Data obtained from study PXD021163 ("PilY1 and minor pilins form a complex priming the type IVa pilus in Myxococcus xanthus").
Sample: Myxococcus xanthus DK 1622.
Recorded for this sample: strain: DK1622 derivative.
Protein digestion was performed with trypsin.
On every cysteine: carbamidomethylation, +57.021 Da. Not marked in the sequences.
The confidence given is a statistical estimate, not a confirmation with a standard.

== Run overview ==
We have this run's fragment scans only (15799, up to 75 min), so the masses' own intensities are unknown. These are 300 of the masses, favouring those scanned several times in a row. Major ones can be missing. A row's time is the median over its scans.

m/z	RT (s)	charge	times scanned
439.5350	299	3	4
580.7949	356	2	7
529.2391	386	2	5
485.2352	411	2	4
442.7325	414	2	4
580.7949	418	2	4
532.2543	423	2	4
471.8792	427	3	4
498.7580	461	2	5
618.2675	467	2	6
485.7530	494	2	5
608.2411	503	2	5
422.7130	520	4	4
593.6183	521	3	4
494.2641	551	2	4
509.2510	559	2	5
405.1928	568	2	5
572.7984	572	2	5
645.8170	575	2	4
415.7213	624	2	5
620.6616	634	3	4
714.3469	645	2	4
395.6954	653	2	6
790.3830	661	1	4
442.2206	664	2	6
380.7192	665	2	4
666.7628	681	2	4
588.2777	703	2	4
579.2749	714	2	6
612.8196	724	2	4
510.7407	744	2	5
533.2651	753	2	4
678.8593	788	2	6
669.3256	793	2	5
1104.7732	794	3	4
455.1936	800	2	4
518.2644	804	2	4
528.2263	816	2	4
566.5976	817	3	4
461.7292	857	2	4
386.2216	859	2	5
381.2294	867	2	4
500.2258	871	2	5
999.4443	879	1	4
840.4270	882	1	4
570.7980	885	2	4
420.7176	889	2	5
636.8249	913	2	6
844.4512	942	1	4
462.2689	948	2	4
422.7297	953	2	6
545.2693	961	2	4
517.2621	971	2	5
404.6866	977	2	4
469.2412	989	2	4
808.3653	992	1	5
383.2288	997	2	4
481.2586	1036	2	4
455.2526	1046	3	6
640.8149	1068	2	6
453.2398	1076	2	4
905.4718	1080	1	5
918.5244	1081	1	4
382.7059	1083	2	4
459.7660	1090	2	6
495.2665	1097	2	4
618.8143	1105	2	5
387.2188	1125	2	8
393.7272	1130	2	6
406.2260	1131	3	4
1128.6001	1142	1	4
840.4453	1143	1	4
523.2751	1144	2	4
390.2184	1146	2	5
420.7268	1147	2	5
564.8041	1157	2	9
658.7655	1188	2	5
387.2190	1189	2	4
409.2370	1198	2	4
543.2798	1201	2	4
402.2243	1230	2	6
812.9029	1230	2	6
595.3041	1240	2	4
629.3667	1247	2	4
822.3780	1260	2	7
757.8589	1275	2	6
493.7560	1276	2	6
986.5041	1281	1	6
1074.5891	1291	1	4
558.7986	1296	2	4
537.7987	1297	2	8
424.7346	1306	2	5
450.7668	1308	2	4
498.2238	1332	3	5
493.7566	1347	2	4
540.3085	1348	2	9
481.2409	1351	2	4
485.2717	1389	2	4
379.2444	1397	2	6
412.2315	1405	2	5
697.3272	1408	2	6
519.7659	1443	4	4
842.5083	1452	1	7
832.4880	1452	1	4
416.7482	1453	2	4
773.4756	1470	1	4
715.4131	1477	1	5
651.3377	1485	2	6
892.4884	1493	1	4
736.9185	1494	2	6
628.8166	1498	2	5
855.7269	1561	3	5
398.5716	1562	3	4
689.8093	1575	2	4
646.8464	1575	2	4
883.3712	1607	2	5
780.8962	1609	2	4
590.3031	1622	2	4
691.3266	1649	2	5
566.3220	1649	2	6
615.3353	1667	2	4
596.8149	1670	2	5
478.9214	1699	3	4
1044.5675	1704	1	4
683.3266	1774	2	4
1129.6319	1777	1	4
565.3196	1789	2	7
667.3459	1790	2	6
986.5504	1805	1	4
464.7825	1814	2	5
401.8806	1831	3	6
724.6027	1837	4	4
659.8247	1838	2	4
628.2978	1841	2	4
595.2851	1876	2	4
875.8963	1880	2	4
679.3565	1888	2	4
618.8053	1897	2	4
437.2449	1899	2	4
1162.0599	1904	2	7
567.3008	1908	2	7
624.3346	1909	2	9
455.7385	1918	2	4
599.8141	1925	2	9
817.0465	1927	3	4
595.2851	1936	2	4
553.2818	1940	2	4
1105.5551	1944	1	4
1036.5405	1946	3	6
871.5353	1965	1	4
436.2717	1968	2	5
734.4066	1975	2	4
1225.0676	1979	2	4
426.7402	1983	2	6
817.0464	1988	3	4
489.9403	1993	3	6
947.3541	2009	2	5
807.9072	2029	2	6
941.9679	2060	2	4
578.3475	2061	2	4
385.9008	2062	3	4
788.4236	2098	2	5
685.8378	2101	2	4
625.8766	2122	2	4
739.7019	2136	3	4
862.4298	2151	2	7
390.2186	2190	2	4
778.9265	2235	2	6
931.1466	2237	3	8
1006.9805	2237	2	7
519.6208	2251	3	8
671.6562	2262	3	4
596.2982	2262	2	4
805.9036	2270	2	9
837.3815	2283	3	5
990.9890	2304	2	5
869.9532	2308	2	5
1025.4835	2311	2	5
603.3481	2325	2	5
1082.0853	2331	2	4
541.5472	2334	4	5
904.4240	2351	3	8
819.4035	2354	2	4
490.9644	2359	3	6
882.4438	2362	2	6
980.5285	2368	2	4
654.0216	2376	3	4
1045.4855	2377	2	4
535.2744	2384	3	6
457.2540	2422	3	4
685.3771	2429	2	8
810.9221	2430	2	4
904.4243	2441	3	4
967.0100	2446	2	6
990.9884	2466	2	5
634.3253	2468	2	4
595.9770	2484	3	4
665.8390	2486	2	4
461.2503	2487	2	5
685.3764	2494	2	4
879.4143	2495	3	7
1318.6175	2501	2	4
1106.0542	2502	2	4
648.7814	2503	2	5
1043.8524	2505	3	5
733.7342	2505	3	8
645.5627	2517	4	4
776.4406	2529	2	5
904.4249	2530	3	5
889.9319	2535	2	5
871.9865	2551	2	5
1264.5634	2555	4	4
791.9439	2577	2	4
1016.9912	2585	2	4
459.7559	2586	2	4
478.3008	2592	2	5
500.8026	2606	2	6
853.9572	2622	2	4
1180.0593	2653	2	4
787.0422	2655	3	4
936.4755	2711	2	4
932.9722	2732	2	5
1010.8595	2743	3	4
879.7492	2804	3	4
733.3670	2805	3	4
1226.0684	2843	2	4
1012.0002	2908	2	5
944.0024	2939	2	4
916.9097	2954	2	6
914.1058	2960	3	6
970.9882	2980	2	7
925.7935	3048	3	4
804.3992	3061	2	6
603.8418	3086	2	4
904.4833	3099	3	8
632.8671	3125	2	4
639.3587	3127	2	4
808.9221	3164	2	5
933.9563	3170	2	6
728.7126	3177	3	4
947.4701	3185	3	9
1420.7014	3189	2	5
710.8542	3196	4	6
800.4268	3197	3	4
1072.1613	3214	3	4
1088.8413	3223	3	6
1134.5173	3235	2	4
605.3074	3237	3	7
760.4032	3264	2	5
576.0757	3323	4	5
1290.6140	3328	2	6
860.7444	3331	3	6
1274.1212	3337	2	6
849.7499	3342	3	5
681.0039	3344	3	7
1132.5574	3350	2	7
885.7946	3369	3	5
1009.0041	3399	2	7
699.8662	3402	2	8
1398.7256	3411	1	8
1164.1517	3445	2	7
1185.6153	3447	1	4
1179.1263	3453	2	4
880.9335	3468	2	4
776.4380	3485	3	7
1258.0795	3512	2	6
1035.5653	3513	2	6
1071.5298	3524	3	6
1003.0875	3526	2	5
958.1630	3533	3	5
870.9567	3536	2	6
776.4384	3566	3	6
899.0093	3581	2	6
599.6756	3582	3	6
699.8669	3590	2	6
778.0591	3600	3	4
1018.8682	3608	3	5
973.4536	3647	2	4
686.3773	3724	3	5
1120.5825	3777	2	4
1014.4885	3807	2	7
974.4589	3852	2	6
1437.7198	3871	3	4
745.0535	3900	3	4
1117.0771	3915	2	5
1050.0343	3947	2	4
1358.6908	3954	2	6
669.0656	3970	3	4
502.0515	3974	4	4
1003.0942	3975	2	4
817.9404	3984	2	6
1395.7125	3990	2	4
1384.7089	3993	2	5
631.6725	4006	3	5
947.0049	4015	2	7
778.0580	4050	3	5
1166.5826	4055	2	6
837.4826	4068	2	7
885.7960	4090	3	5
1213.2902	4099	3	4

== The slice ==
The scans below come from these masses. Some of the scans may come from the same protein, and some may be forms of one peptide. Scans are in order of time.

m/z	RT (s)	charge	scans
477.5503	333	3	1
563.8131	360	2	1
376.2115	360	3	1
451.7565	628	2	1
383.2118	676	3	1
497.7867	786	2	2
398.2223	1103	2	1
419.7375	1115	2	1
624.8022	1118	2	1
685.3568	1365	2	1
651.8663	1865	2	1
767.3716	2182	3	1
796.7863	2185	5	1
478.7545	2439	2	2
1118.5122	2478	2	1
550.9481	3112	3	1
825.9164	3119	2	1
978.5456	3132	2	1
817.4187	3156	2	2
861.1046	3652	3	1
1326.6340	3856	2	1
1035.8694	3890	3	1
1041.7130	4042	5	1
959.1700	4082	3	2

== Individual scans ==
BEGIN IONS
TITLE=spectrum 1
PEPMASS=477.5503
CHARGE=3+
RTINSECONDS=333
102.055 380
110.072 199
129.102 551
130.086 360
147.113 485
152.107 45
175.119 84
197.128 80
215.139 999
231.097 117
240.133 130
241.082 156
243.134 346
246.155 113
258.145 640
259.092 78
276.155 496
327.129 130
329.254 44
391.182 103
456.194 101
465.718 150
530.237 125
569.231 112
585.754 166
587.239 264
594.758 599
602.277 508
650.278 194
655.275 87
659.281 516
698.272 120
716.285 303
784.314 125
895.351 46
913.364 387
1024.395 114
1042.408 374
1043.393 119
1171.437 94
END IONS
Explained peaks: 147.113 = y1 +K, 276.155 = y2 +E, 391.182 = y3 +D, 602.277 = y5 +PN, 465.718 = y8++ +GRD, 530.237 = y9++ +E, 594.758 = y10++ +E, 659.281 = y11++ +E, 243.134 = b2 +LE, 129.102 = y1-H2O, 130.086 = y1-NH3, 258.145 = y2-H2O, 585.754 = y10-H2O++, 650.278 = y11-H2O++, 215.139 = a2, 231.097 = EE-CO internal, 241.082 = EE-H2O internal, 259.092 = EE internal, 327.129 = DPN internal, 102.055 = imm E
Proposed peptide: LEEEGRDPNDEK (prob. 0.99)
Protein: Long-chain-fatty-acid CoA ligase (MXAN_1528, Q1DC43)

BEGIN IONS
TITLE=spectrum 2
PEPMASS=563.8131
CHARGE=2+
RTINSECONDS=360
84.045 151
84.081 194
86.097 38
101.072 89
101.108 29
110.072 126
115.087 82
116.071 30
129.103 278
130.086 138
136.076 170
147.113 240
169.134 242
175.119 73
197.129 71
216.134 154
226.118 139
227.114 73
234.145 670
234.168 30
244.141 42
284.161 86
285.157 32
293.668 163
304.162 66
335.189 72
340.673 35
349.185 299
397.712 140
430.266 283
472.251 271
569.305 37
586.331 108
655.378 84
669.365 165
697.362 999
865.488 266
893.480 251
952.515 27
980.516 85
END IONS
Explained peaks: 147.113 = y1 +K, 234.145 = y2 +S, 430.266 = y4 +PV, 655.378 = y6 +PQ, 244.141 = b2 +SR, 472.251 = b4 +VE, 569.305 = b5 +P, 285.157 = b5++, 697.362 = b6 +Q, 349.185 = b6++, 397.712 = b7++ +P, 893.480 = b8 +V, 980.516 = b9 +S, 129.103 = y1-H2O, 130.086 = y1-NH3, 216.134 = y2-H2O, 227.114 = b2-NH3, 340.673 = b6-NH3++, 669.365 = a6, 865.488 = a8, 952.515 = a9, 169.134 = PV-CO internal, 197.129 = PV internal, 226.118 = PQ internal, 284.161 = PVS internal, 84.045 = imm E-H2O, 84.081 = imm K-NH3, 101.072 = imm Q, 101.108 = imm K
Proposed peptide: SRVEPQPVSK (prob. 0.99)
Protein: Long-chain-fatty-acid CoA ligase (MXAN_1528, Q1DC43)

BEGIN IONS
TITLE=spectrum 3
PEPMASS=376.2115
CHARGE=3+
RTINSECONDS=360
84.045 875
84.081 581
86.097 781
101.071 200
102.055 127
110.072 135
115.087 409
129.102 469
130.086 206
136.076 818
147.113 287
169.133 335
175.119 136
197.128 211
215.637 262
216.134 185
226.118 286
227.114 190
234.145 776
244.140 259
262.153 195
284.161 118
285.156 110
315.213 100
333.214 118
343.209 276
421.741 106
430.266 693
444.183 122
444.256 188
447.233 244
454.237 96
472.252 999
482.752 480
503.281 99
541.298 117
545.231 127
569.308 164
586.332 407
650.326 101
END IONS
The same neutral mass as scan 2, in a different charge state and at about the same time. Shared peaks include scan 2's b2, b4, b5, b5++, y1, y2 and y4.
Explained peaks: 147.113 = y1 +K, 234.145 = y2 +S, 333.214 = y3 +V, 430.266 = y4 +P, 215.637 = y4++, 244.140 = b2 +SR, 343.209 = b3 +V, 472.252 = b4 +E, 569.308 = b5 +P, 285.156 = b5++, 129.102 = y1-H2O, 130.086 = y1-NH3, 216.134 = y2-H2O, 541.298 = y5-NH3, 227.114 = b2-NH3, 454.237 = b4-H2O, 315.213 = a3, 444.256 = a4, 284.161 = PVS internal, 84.045 = imm E-H2O, 84.081 = imm K-NH3, 101.071 = imm Q, 102.055 = imm E
Proposed peptide: SRVEPQPVSK (prob. 0.99)
Protein: Long-chain-fatty-acid CoA ligase (MXAN_1528, Q1DC43)

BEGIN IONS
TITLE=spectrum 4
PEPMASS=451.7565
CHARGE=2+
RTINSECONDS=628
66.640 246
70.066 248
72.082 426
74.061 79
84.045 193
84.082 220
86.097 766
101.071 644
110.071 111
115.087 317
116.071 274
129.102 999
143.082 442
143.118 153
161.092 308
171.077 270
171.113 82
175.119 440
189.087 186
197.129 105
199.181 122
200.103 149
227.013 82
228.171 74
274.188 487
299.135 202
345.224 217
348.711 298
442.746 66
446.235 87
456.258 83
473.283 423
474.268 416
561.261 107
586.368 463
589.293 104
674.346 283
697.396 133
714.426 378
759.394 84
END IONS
Explained peaks: no ion series assigned
Proposed peptide: unidentified

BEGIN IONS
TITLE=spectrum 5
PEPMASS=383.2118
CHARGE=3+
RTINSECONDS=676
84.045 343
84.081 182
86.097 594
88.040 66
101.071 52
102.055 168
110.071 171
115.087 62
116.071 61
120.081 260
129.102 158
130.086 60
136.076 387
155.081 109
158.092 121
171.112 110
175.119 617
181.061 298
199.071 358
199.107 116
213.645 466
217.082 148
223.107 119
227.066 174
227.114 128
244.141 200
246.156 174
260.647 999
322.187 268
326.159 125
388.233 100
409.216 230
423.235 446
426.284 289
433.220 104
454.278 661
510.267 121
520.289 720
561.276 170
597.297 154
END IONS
Explained peaks: 175.119 = y1 +R, 246.156 = y2 +A, 409.216 = y3 +Y, 510.267 = y4 +T, 597.297 = y5 +S, 244.141 = b2 +SR, 454.278 = b4 +PL, 158.092 = y1-NH3, 227.114 = b2-NH3, 426.284 = a4, 86.097 = imm L/I, 136.076 = imm Y
Proposed peptide: SRPLPSTYAR (prob. 0.99)
Protein: Amidohydrolase 3 domain-containing protein (MXAN_2223, Q1DA79)

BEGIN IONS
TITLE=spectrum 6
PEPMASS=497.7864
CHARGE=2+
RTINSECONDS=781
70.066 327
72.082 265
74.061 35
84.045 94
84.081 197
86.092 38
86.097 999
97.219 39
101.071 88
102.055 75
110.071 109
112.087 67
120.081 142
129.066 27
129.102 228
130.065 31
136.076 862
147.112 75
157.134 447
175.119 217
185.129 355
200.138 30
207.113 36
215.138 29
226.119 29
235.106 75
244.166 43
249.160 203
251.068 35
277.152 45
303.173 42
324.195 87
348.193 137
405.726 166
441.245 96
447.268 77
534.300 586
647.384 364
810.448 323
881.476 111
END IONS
Explained peaks: 175.119 = y1 +R, 447.268 = y4 +SGK, 534.300 = y5 +S, 647.384 = y6 +L, 324.195 = y6++, 810.448 = y7 +Y, 405.726 = y7++, 441.245 = y8++ +A, 185.129 = b2 +LA, 348.193 = b3 +Y, 157.134 = a2, 207.113 = AY-CO internal, 235.106 = AY internal, 249.160 = YL-CO internal, 277.152 = YL internal, 84.081 = imm K-NH3, 86.097 = imm L/I, 112.087 = imm R-NH3, 136.076 = imm Y
Proposed peptide: LAYLSSGKR (prob. 0.99)
Protein: Lipoprotein (MXAN_1342, Q1DCM4)

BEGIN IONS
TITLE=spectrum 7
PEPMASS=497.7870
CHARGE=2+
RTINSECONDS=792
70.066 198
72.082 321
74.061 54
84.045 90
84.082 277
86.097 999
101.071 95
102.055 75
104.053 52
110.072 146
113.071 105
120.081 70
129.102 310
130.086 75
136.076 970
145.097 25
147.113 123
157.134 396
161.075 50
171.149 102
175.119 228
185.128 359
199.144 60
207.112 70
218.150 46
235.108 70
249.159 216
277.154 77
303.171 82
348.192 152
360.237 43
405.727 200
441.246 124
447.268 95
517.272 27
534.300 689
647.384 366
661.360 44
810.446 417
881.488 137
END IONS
The same precursor as scan 6 and at about the same time. The peaks in common include that scan's b3, y1, y4, y5, y6, y7, y7++ and y8++.
Explained peaks: 175.119 = y1 +R, 360.237 = y3 +GK, 447.268 = y4 +S, 534.300 = y5 +S, 647.384 = y6 +L, 810.446 = y7 +Y, 405.727 = y7++, 881.488 = y8 +A, 441.246 = y8++, 185.128 = b2 +LA, 348.192 = b3 +Y, 517.272 = y5-NH3, 157.134 = a2, 207.112 = AY-CO internal, 235.108 = AY internal, 249.159 = YL-CO internal, 277.154 = YL internal, 84.082 = imm K-NH3, 86.097 = imm L/I, 136.076 = imm Y
Proposed peptide: LAYLSSGKR (prob. 0.99)
Protein: Lipoprotein (MXAN_1342, Q1DCM4)

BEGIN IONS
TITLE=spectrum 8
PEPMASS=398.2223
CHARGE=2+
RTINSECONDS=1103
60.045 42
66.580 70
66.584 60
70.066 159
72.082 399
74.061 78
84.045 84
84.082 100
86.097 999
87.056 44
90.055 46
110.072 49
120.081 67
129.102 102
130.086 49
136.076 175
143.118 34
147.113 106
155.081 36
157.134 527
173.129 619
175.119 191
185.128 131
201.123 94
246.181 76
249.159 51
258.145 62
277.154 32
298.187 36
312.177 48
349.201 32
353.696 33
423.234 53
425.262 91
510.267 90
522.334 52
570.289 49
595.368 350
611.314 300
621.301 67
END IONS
Explained peaks: 175.119 = y1 +R, 423.234 = y3 +TF, 510.267 = y4 +S, 611.314 = y5 +T, 185.128 = b2 +AL, 353.696 = y6-H2O++, 157.134 = a2, 60.045 = imm S, 74.061 = imm T, 86.097 = imm L/I, 120.081 = imm F
Proposed peptide: ALTSTFR (prob. 0.98)
Protein: Long-chain-fatty-acid CoA ligase (MXAN_1528, Q1DC43)

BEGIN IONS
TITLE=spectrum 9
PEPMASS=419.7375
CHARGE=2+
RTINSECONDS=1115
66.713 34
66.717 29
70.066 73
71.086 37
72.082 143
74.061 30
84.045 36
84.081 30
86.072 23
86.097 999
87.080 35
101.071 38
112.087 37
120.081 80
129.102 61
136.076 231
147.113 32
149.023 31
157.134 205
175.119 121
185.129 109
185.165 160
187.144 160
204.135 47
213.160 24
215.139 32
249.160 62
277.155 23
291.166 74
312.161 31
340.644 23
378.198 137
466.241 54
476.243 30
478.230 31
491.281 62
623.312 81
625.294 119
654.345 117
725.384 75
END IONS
Compared with scan 6, the neutral mass is about 156.10 Da lighter. The peaks in common include that scan's b2. Shifted by that mass: that scan's y4 to 291.166 (y3 here), y5 to 378.198 (y4 here), y6 to 491.281 (y5 here), y7 to 654.345 (y6 here).
Explained peaks: 147.113 = y1 +K, 204.135 = y2 +G, 291.166 = y3 +S, 378.198 = y4 +S, 491.281 = y5 +L, 654.345 = y6 +Y, 725.384 = y7 +A, 185.129 = b2 +LA, 129.102 = y1-H2O, 157.134 = a2, 249.160 = YL-CO internal, 277.155 = YL internal, 84.081 = imm K-NH3, 86.097 = imm L/I, 136.076 = imm Y
Proposed peptide: LAYLSSGK (prob. 0.99)
Protein: Lipoprotein (MXAN_1342, Q1DCM4)

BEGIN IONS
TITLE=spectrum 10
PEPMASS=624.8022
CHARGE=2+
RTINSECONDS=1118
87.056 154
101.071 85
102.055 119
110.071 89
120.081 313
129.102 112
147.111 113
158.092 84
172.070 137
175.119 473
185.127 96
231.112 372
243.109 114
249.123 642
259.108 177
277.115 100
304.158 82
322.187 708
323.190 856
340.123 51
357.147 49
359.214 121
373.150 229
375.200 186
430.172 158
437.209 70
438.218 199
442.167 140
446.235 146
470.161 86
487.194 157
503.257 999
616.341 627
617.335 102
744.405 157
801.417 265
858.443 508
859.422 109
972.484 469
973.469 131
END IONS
Explained peaks: 175.119 = y1 +R, 304.158 = y2 +E, 375.200 = y3 +A, 446.235 = y4 +A, 503.257 = y5 +G, 616.341 = y6 +L, 744.405 = y7 +Q, 801.417 = y8 +G, 858.443 = y9 +G, 972.484 = y10 +N, 277.115 = b2 +EF, 158.092 = y1-NH3, 259.108 = b2-H2O, 373.150 = b3-H2O, 430.172 = b4-H2O, 487.194 = b5-H2O, 102.055 = a1, 249.123 = a2, 172.070 = NG internal, 243.109 = GGQ internal, 87.056 = imm N, 101.071 = imm Q, 120.081 = imm F
Proposed peptide: EFNGGQLGAAER (prob. 0.99)
Protein: Lipoprotein (MXAN_1342, Q1DCM4)

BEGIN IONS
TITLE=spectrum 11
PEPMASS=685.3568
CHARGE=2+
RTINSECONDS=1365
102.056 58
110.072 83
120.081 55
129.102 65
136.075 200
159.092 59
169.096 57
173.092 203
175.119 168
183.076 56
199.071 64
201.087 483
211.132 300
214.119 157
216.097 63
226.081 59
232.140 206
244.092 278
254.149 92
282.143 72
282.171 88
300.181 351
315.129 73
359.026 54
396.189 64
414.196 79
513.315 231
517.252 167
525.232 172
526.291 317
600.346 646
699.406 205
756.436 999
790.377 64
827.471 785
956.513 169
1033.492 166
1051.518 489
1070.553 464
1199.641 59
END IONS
Explained peaks: 175.119 = y1 +R, 232.140 = y2 +G, 513.315 = y5 +PAL, 600.346 = y6 +S, 699.406 = y7 +V, 756.436 = y8 +G, 827.471 = y9 +A, 956.513 = y10 +E, 1070.553 = y11 +N, 201.087 = b2 +EA, 414.196 = b4 +VN, 183.076 = b2-H2O, 282.143 = b3-H2O, 396.189 = b4-H2O, 525.232 = b5-H2O, 102.056 = a1, 173.092 = a2, 169.096 = PA internal, 214.119 = VN internal, 216.097 = NE-CO internal, 226.081 = NE-H2O internal, 244.092 = NE internal, 315.129 = NEA internal
Proposed peptide: EAVNEAGVSPALGR (prob. 0.99)
Protein: Amidohydrolase 3 domain-containing protein (MXAN_2223, Q1DA79)

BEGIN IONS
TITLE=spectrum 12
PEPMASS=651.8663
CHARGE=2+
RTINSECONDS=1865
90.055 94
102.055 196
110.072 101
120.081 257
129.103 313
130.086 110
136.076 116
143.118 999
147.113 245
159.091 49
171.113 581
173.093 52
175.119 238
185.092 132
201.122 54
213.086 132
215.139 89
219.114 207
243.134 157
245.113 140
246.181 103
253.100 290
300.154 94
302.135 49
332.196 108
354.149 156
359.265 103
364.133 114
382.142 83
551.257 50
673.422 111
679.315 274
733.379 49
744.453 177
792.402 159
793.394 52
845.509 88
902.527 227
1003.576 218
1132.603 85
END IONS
Explained peaks: 147.113 = y1 +K, 246.181 = y2 +V, 359.265 = y3 +L, 673.422 = y6 +NSI, 744.453 = y7 +A, 845.509 = y8 +T, 902.527 = y9 +G, 1003.576 = y10 +T, 171.113 = b2 +GI, 300.154 = b3 +E, 129.103 = y1-H2O, 130.086 = y1-NH3, 143.118 = a2, 173.093 = TA internal, 201.122 = SI internal, 215.139 = IE-CO internal, 243.134 = IE internal, 102.055 = imm E
Proposed peptide: GIETGTANSILVK (prob. 0.99)
Protein: Enolase (eno, Q1D401)

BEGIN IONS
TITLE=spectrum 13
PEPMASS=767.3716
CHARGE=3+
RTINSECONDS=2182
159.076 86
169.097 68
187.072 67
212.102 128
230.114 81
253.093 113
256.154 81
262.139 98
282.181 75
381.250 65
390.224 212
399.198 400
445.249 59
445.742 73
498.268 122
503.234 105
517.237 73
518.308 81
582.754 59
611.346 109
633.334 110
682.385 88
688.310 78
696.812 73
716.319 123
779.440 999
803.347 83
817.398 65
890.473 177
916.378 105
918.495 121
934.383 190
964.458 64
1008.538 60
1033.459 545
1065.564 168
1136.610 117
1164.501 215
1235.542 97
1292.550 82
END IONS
Explained peaks: 262.139 = y2 +DK, 399.198 = y3 +H, 498.268 = y4 +V, 611.346 = y5 +L, 682.385 = y6 +A, 779.440 = y7 +P, 390.224 = y7++, 1008.538 = y9 +TQ, 1065.564 = y10 +G, 1136.610 = y11 +A, 716.319 = b7, 803.347 = b8 +S, 934.383 = b9 +M, 1033.459 = b10 +V, 517.237 = b10++, 1164.501 = b11 +M, 582.754 = b11++, 1235.542 = b12 +A, 1292.550 = b13 +G, 890.473 = y8-NH3, 445.249 = y8-H2O++, 445.742 = y8-NH3++, 916.378 = b9-H2O, 688.310 = b14-H2O++, 159.076 = GT internal, 169.097 = PA internal, 212.102 = TQ-H2O internal, 230.114 = TQ internal, 253.093 = HD internal, 282.181 = PAL internal, 381.250 = PALV internal, 518.308 = PALVH internal, 633.334 = PALVHD internal
Proposed peptide: MGYGGHISMVMAGTQPALVHDK (prob. 0.99)
Protein: Lipoprotein (MXAN_1342, Q1DCM4)

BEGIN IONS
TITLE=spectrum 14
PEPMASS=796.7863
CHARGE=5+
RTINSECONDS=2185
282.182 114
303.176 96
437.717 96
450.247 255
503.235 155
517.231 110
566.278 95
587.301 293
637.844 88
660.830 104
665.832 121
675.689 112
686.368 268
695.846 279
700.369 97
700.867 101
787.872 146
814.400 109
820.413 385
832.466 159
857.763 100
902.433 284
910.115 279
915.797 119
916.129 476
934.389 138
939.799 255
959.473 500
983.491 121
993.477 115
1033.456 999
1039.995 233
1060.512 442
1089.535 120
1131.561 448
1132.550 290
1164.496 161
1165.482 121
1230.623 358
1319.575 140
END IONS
Against scan 13, the neutral mass is about 1679.80 Da heavier. The peaks in common include scan 13's b9, b10, b10++ and b11.
Explained peaks: 303.176 = y2 +QR, 450.247 = y3 +F, 587.301 = y4 +H, 686.368 = y5 +V, 902.433 = y7 +TD, 959.473 = y8 +G, 1060.512 = y9 +T, 1131.561 = y10 +A, 566.278 = y10++, 665.832 = y12++ +AQ, 814.400 = y15++ +PEA, 1039.995 = y19++, 1089.535 = y20++ +V, 820.413 = y23+++ +PAL, 915.797 = y26+++ +GTQ, 934.389 = b9, 1033.456 = b10 +V, 517.231 = b10++, 1164.496 = b11 +M, 1132.550 = b22-H2O++, 282.182 = PAL internal
Proposed peptide: MGYGGHISMVMAGTQPALVHDKAPEAAQATGTDVHFQR (prob. 0.90)
Protein: Lipoprotein (MXAN_1342, Q1DCM4)

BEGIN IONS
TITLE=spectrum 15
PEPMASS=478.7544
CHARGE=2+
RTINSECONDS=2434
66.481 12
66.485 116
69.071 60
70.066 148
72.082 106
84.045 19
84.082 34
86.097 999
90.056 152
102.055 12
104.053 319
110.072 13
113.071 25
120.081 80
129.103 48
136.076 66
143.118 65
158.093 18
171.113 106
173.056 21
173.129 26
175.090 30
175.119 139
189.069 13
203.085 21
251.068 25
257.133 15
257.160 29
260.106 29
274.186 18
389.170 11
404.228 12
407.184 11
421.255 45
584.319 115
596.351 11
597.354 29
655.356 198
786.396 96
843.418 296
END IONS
Explained peaks: 175.119 = y1 +R, 274.186 = y2 +V, 421.255 = y3 +F, 584.319 = y4 +Y, 655.356 = y5 +A, 786.396 = y6 +M, 843.418 = y7 +G, 171.113 = b2 +IG, 158.093 = y1-NH3, 257.160 = y2-NH3, 404.228 = y3-NH3, 143.118 = a2, 175.090 = MA-CO internal, 189.069 = GM internal, 203.085 = MA internal, 260.106 = GMA internal, 72.082 = imm V, 86.097 = imm L/I, 104.053 = imm M, 120.081 = imm F, 136.076 = imm Y
Proposed peptide: IGMAYFVR (prob. 0.99)
Protein: Lipoprotein (MXAN_1342, Q1DCM4)

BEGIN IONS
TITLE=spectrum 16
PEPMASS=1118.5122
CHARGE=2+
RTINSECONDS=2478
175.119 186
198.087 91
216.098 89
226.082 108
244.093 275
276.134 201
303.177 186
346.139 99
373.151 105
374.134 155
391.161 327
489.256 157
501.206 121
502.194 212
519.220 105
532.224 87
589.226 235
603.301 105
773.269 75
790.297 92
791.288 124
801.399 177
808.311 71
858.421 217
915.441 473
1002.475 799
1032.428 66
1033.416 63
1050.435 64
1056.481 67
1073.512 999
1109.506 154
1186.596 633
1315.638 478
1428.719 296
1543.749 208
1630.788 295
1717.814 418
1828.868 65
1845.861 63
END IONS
Explained peaks: 175.119 = y1 +R, 303.177 = y2 +Q, 489.256 = y3 +W, 603.301 = y4 +N, 801.399 = y6 +PT, 858.421 = y7 +G, 915.441 = y8 +G, 1002.475 = y9 +S, 1073.512 = y10 +A, 1186.596 = y11 +I, 1315.638 = y12 +E, 1428.719 = y13 +L, 1543.749 = y14 +D, 1630.788 = y15 +S, 1717.814 = y16 +S, 1845.861 = y17 +Q, 244.093 = b2 +QD, 391.161 = b3 +F, 519.220 = b4 +Q, 808.311 = b7 +SSD, 1050.435 = b9 +LE, 1056.481 = y10-NH3, 226.082 = b2-H2O, 373.151 = b3-H2O, 374.134 = b3-NH3, 501.206 = b4-H2O, 502.194 = b4-NH3, 589.226 = b5-NH3, 790.297 = b7-H2O, 791.288 = b7-NH3, 1032.428 = b9-H2O, 1033.416 = b9-NH3, 216.098 = a2, 1109.506 = prec-H2O++, 276.134 = FQ internal
Proposed peptide: QDFQSSDLEIASGGPTNWQR (prob. 0.99)
Protein: Lipoprotein (MXAN_1342, Q1DCM4)

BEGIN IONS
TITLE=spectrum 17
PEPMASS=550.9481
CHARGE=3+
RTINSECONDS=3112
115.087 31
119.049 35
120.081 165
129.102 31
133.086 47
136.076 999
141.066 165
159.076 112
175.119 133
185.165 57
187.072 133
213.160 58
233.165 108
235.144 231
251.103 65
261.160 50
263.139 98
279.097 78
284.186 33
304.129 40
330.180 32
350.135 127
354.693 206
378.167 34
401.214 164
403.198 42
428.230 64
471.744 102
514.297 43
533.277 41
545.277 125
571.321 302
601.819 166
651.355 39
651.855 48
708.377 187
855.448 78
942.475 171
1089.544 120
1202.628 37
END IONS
Explained peaks: 175.119 = y1 +R, 401.214 = y3 +PE, 514.297 = y4 +L, 571.321 = y5 +G, 708.377 = y6 +H, 354.693 = y6++, 855.448 = y7 +F, 428.230 = y7++, 942.475 = y8 +S, 471.744 = y8++, 1089.544 = y9 +F, 545.277 = y9++, 1202.628 = y10 +L, 601.819 = y10++, 651.355 = y11++ +V, 187.072 = b2 +AD, 350.135 = b3 +Y, 159.076 = a2, 185.165 = VL-CO internal, 213.160 = VL internal, 233.165 = LF-CO internal, 235.144 = YV-CO internal, 251.103 = DY-CO internal, 261.160 = LF internal, 263.139 = YV internal, 279.097 = DY internal, 378.167 = DYV internal, 120.081 = imm F, 136.076 = imm Y, 651.855 = y11++ iso1
Proposed peptide: ADYVLFSFHGLPER (prob. 0.99)
Protein: Ferrochelatase (hemH, Q1DC34)

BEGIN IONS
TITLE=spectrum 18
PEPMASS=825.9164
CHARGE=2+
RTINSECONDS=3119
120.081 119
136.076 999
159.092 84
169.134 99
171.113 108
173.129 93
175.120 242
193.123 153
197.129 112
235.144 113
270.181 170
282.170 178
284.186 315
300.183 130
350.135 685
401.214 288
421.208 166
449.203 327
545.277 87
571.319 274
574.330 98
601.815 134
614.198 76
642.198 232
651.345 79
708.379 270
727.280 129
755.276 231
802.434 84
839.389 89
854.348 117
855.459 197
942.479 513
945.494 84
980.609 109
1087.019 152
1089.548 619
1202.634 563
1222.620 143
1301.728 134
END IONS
Same neutral mass as scan 17, at another charge and at about the same time. Shared peaks include that scan's y3, y5, y6, y8, y9, y9++, y10 and y10++.
Explained peaks: 175.120 = y1 +R, 401.214 = y3 +PE, 571.319 = y5 +GL, 708.379 = y6 +H, 942.479 = y8 +SF, 1089.548 = y9 +F, 545.277 = y9++, 1202.634 = y10 +L, 601.815 = y10++, 350.135 = b3 +ADY, 449.203 = b4 +V, 421.208 = a4, 171.113 = GL internal, 120.081 = imm F, 136.076 = imm Y
Proposed peptide: ADYVLFSFHGLPER (prob. 0.99)
Protein: Ferrochelatase (hemH, Q1DC34)

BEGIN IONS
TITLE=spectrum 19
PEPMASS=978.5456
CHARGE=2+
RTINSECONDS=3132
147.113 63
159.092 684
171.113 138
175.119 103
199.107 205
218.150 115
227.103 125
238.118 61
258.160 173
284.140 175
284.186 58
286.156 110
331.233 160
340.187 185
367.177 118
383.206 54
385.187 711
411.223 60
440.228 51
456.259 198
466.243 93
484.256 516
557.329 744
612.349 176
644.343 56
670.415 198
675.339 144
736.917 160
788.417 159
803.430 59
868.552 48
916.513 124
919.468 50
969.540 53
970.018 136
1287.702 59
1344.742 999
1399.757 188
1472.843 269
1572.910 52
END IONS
Explained peaks: 147.113 = y1 +K, 218.150 = y2 +A, 331.233 = y3 +L, 557.329 = y5 +PE, 670.415 = y6 +L, 868.552 = y8 +VV, 1344.742 = y12, 1472.843 = y13 +K, 736.917 = y13++, 199.107 = b2 +TP, 385.187 = b3 +W, 484.256 = b4 +V, 612.349 = b5 +K, 1399.757 = b12, 367.177 = b3-H2O, 466.243 = b4-H2O, 171.113 = a2, 456.259 = a4, 969.540 = prec-H2O++, 970.018 = prec-NH3++, 227.103 = PE internal, 258.160 = WV-CO internal, 284.140 = PW internal, 286.156 = WV internal, 340.187 = LPE internal, 383.206 = PWV internal, 411.223 = PELA internal, 675.339 = PYTDVV internal, 159.092 = imm W
Proposed peptide: TPWVKPYTDVVLPELAK (prob. 0.99)
Protein: Ferrochelatase (hemH, Q1DC34)

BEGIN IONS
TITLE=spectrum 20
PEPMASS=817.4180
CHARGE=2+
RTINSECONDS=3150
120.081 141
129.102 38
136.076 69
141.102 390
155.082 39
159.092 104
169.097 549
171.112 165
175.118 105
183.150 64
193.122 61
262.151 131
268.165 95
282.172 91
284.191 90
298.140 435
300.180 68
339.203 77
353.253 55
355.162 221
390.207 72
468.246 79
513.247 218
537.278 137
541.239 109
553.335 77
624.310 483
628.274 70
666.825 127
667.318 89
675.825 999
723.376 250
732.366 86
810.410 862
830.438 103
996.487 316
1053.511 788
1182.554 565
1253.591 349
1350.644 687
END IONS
Explained peaks: 175.118 = y1 +R, 262.151 = y2 +S, 390.207 = y3 +Q, 537.278 = y4 +F, 624.310 = y5 +S, 723.376 = y6 +V, 810.410 = y7 +S, 996.487 = y8 +W, 1053.511 = y9 +G, 1182.554 = y10 +E, 1253.591 = y11 +A, 1350.644 = y12 +P, 675.825 = y12++, 732.366 = y13++ +L, 171.112 = b2 +LG, 666.825 = y12-H2O++, 667.318 = y12-NH3++, 141.102 = PA-CO internal, 169.097 = PA internal, 268.165 = GLP internal, 298.140 = PAE internal, 339.203 = GLPA internal, 355.162 = PAEG internal, 541.239 = PAEGW internal, 628.274 = PAEGWS internal, 120.081 = imm F, 159.092 = imm W
Proposed peptide: LGLPAEGWSVSFQSR (prob. 0.99)
Protein: Ferrochelatase (hemH, Q1DC34)

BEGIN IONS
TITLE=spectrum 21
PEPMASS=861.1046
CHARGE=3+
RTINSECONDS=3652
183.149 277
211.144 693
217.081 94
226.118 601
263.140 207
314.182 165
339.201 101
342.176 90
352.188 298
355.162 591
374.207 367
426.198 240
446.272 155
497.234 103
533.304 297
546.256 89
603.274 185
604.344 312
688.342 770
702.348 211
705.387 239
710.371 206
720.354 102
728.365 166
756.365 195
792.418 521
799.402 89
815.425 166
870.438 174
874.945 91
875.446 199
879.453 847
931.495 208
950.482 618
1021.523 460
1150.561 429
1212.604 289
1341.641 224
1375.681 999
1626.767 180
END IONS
Explained peaks: 446.272 = y4, 533.304 = y5 +S, 604.344 = y6 +A, 705.387 = y7 +T, 792.418 = y8 +S, 879.453 = y9 +S, 950.482 = y10 +A, 1021.523 = y11 +A, 1150.561 = y12 +E, 1375.681 = y14 +PQ, 688.342 = y14++, 874.945 = y17++ +PLY, 931.495 = y18++ +L, 720.354 = b7, 226.118 = b3-H2O, 355.162 = b4-H2O, 603.274 = b6-H2O, 702.348 = b7-H2O, 815.425 = b8-H2O, 183.149 = LP-CO internal, 211.144 = LP internal, 217.081 = SE internal, 374.207 = PLY internal, 426.198 = PQEA internal, 497.234 = PQEAA internal, 728.365 = PLYPQE internal
Proposed peptide: GVSEFTVLPLYPQEAASSTASSLAR (prob. 0.90)
Protein: Ferrochelatase (hemH, Q1DC34)

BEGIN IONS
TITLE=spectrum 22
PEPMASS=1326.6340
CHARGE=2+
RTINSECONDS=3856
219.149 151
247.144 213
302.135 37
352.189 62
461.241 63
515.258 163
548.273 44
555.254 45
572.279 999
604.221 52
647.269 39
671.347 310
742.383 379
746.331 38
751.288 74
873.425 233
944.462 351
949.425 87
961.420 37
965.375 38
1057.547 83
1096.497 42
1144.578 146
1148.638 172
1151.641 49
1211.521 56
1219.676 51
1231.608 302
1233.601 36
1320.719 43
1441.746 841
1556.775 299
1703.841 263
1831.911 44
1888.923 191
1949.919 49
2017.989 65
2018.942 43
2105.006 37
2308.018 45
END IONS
Explained peaks: 515.258 = y4, 572.279 = y5 +G, 671.347 = y6 +V, 742.383 = y7 +A, 873.425 = y8 +M, 944.462 = y9 +A, 1057.547 = y10 +I, 1144.578 = y11 +S, 1231.608 = y12 +S, 1441.746 = y14 +PI, 1556.775 = y15 +D, 1703.841 = y16 +F, 1831.911 = y17 +Q, 1888.923 = y18 +G, 2105.006 = y20 +SE, 247.144 = b2 +FV, 461.241 = b4 +VD, 548.273 = b5 +S, 949.425 = b9, 1096.497 = b10 +F, 1211.521 = b11 +D, 555.254 = y5-NH3, 746.331 = b7-H2O, 219.149 = a2, 302.135 = VDS internal
Proposed peptide: FVVDSSEGQFDPISSIAMAVGPQDR (prob. 0.99)
Protein: Lipoprotein (MXAN_1342, Q1DCM4)

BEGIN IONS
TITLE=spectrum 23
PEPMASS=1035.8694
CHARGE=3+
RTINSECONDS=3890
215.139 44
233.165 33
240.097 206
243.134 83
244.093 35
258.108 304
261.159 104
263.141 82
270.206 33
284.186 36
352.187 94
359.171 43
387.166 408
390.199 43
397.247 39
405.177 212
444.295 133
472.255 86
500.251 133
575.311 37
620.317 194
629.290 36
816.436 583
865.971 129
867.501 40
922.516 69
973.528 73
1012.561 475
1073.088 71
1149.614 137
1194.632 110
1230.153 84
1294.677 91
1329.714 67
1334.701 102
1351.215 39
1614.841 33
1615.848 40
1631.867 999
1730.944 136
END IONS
Explained peaks: 444.295 = y4, 1012.561 = y9, 1149.614 = y10 +H, 575.311 = y10++, 1334.701 = y12 +NA, 1631.867 = y15 +PSL, 816.436 = y15++, 1730.944 = y16 +V, 865.971 = y16++, 922.516 = y17++ +L, 1073.088 = y20++ +SLT, 1194.632 = y23++ +GGE, 1230.153 = y24++ +A, 1294.677 = y25++ +E, 1351.215 = y26++ +L, 258.108 = b2 +EQ, 405.177 = b3 +F, 1614.841 = y15-NH3, 240.097 = b2-H2O, 387.166 = b3-H2O, 500.251 = b4-H2O, 629.290 = b5-H2O, 215.139 = LT internal, 233.165 = FL-CO internal, 243.134 = LE internal, 244.093 = GGE internal, 261.159 = FL internal, 390.199 = FLE internal, 397.247 = LVPS internal, 620.317 = PSLNAH internal, 1615.848 = y15-NH3 iso1
Proposed peptide: EQFLEAGGESLTLVPSLNAHPAWVDAVVR (prob. 0.90)
Protein: Ferrochelatase (hemH, Q1DC34)

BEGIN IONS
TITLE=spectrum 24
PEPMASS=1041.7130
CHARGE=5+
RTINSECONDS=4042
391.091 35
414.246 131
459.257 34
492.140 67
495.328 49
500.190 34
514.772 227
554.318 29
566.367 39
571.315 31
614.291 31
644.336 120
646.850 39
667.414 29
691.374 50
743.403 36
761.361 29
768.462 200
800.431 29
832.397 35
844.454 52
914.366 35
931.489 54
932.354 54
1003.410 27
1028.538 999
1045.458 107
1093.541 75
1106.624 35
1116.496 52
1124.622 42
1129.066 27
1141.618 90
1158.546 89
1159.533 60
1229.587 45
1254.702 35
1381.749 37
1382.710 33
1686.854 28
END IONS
Explained peaks: no ion series assigned
Proposed peptide: unidentified

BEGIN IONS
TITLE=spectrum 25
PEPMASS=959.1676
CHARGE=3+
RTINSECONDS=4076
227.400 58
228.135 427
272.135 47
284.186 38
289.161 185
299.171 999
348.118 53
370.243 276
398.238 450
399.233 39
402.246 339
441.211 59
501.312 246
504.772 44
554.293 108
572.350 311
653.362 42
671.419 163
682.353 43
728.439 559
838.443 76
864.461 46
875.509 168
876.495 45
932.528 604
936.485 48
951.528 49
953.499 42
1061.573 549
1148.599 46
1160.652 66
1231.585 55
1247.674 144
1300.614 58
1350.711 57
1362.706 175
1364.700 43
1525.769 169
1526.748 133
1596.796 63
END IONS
Explained peaks: 289.161 = y2 +NR, 402.246 = y3 +L, 501.312 = y4 +V, 572.350 = y5 +A, 671.419 = y6 +V, 728.439 = y7 +G, 875.509 = y8 +F, 932.528 = y9 +G, 1061.573 = y10 +E, 1160.652 = y11 +V, 1247.674 = y12 +S, 1362.706 = y13 +D, 1525.769 = y14 +Y, 1596.796 = y15 +A, 228.135 = b2 +VQ, 299.171 = b3 +A, 398.238 = b4 +V, 838.443 = b8, 951.528 = b9 +L, 272.135 = y2-NH3, 1148.599 = b12-H2O, 370.243 = a4, 953.499 = prec-NH3+++, 441.211 = PNTQ internal, 554.293 = PNTQL internal
Proposed peptide: VQAVPNTQLGASLAYDSVEGFGVAVLNR (prob. 0.99)
Protein: Lipoprotein (MXAN_1342, Q1DCM4)

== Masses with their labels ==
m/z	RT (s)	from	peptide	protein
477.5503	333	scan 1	LEEEGRDPNDEK	Long-chain-fatty-acid CoA ligase (Q1DC43)
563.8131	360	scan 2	SRVEPQPVSK	Long-chain-fatty-acid CoA ligase (Q1DC43)
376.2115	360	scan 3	SRVEPQPVSK	Long-chain-fatty-acid CoA ligase (Q1DC43)
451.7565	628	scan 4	no label	-
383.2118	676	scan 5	SRPLPSTYAR	Amidohydrolase 3 domain-containing protein (Q1DA79)
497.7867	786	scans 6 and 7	LAYLSSGKR	Lipoprotein (Q1DCM4)
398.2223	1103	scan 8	ALTSTFR	Long-chain-fatty-acid CoA ligase (Q1DC43)
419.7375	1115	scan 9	LAYLSSGK	Lipoprotein (Q1DCM4)
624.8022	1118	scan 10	EFNGGQLGAAER	Lipoprotein (Q1DCM4)
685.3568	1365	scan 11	EAVNEAGVSPALGR	Amidohydrolase 3 domain-containing protein (Q1DA79)
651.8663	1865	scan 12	GIETGTANSILVK	eno
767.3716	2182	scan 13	MGYGGHISMVMAGTQPALVHDK	Lipoprotein (Q1DCM4)
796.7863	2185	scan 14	MGYGGHISMVMAGTQPALVHDKAPEAAQATGTDVHFQR	Lipoprotein (Q1DCM4)
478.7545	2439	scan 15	IGMAYFVR	Lipoprotein (Q1DCM4)
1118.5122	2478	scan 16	QDFQSSDLEIASGGPTNWQR	Lipoprotein (Q1DCM4)
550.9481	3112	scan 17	ADYVLFSFHGLPER	hemH
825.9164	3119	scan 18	ADYVLFSFHGLPER	hemH
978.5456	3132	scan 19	TPWVKPYTDVVLPELAK	hemH
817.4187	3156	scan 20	LGLPAEGWSVSFQSR	hemH
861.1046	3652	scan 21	GVSEFTVLPLYPQEAASSTASSLAR	hemH
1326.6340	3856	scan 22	FVVDSSEGQFDPISSIAMAVGPQDR	Lipoprotein (Q1DCM4)
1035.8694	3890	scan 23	EQFLEAGGESLTLVPSLNAHPAWVDAVVR	hemH
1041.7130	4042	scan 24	no label	-
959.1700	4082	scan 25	VQAVPNTQLGASLAYDSVEGFGVAVLNR	Lipoprotein (Q1DCM4)

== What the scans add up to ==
- Scans 1, 2, 3 and 8: 3 peptides of Long-chain-fatty-acid CoA ligase (MXAN_1528, Q1DC43). These scans cover residues 220-226, 233-244 and 416-425 of its 1470 residues.
- Scans 5 and 11: 2 peptides of Amidohydrolase 3 domain-containing protein (MXAN_2223, Q1DA79). These scans cover residues 214-223 and 555-568 of its 580 residues.
- Scans 6, 7, 9, 10, 13, 14, 15, 16, 22 and 25: 9 peptides of Lipoprotein (MXAN_1342, Q1DCM4). These scans cover residues 44-76, 93-104, 209-228, 239-276, 290-317 and 418-426 of its 448 residues.
- Scans 17, 18, 19, 20, 21 and 23: 5 peptides of Ferrochelatase (hemH, Q1DC34). These scans cover residues 121-145, 188-201, 246-260, 264-280 and 310-338 of its 364 residues.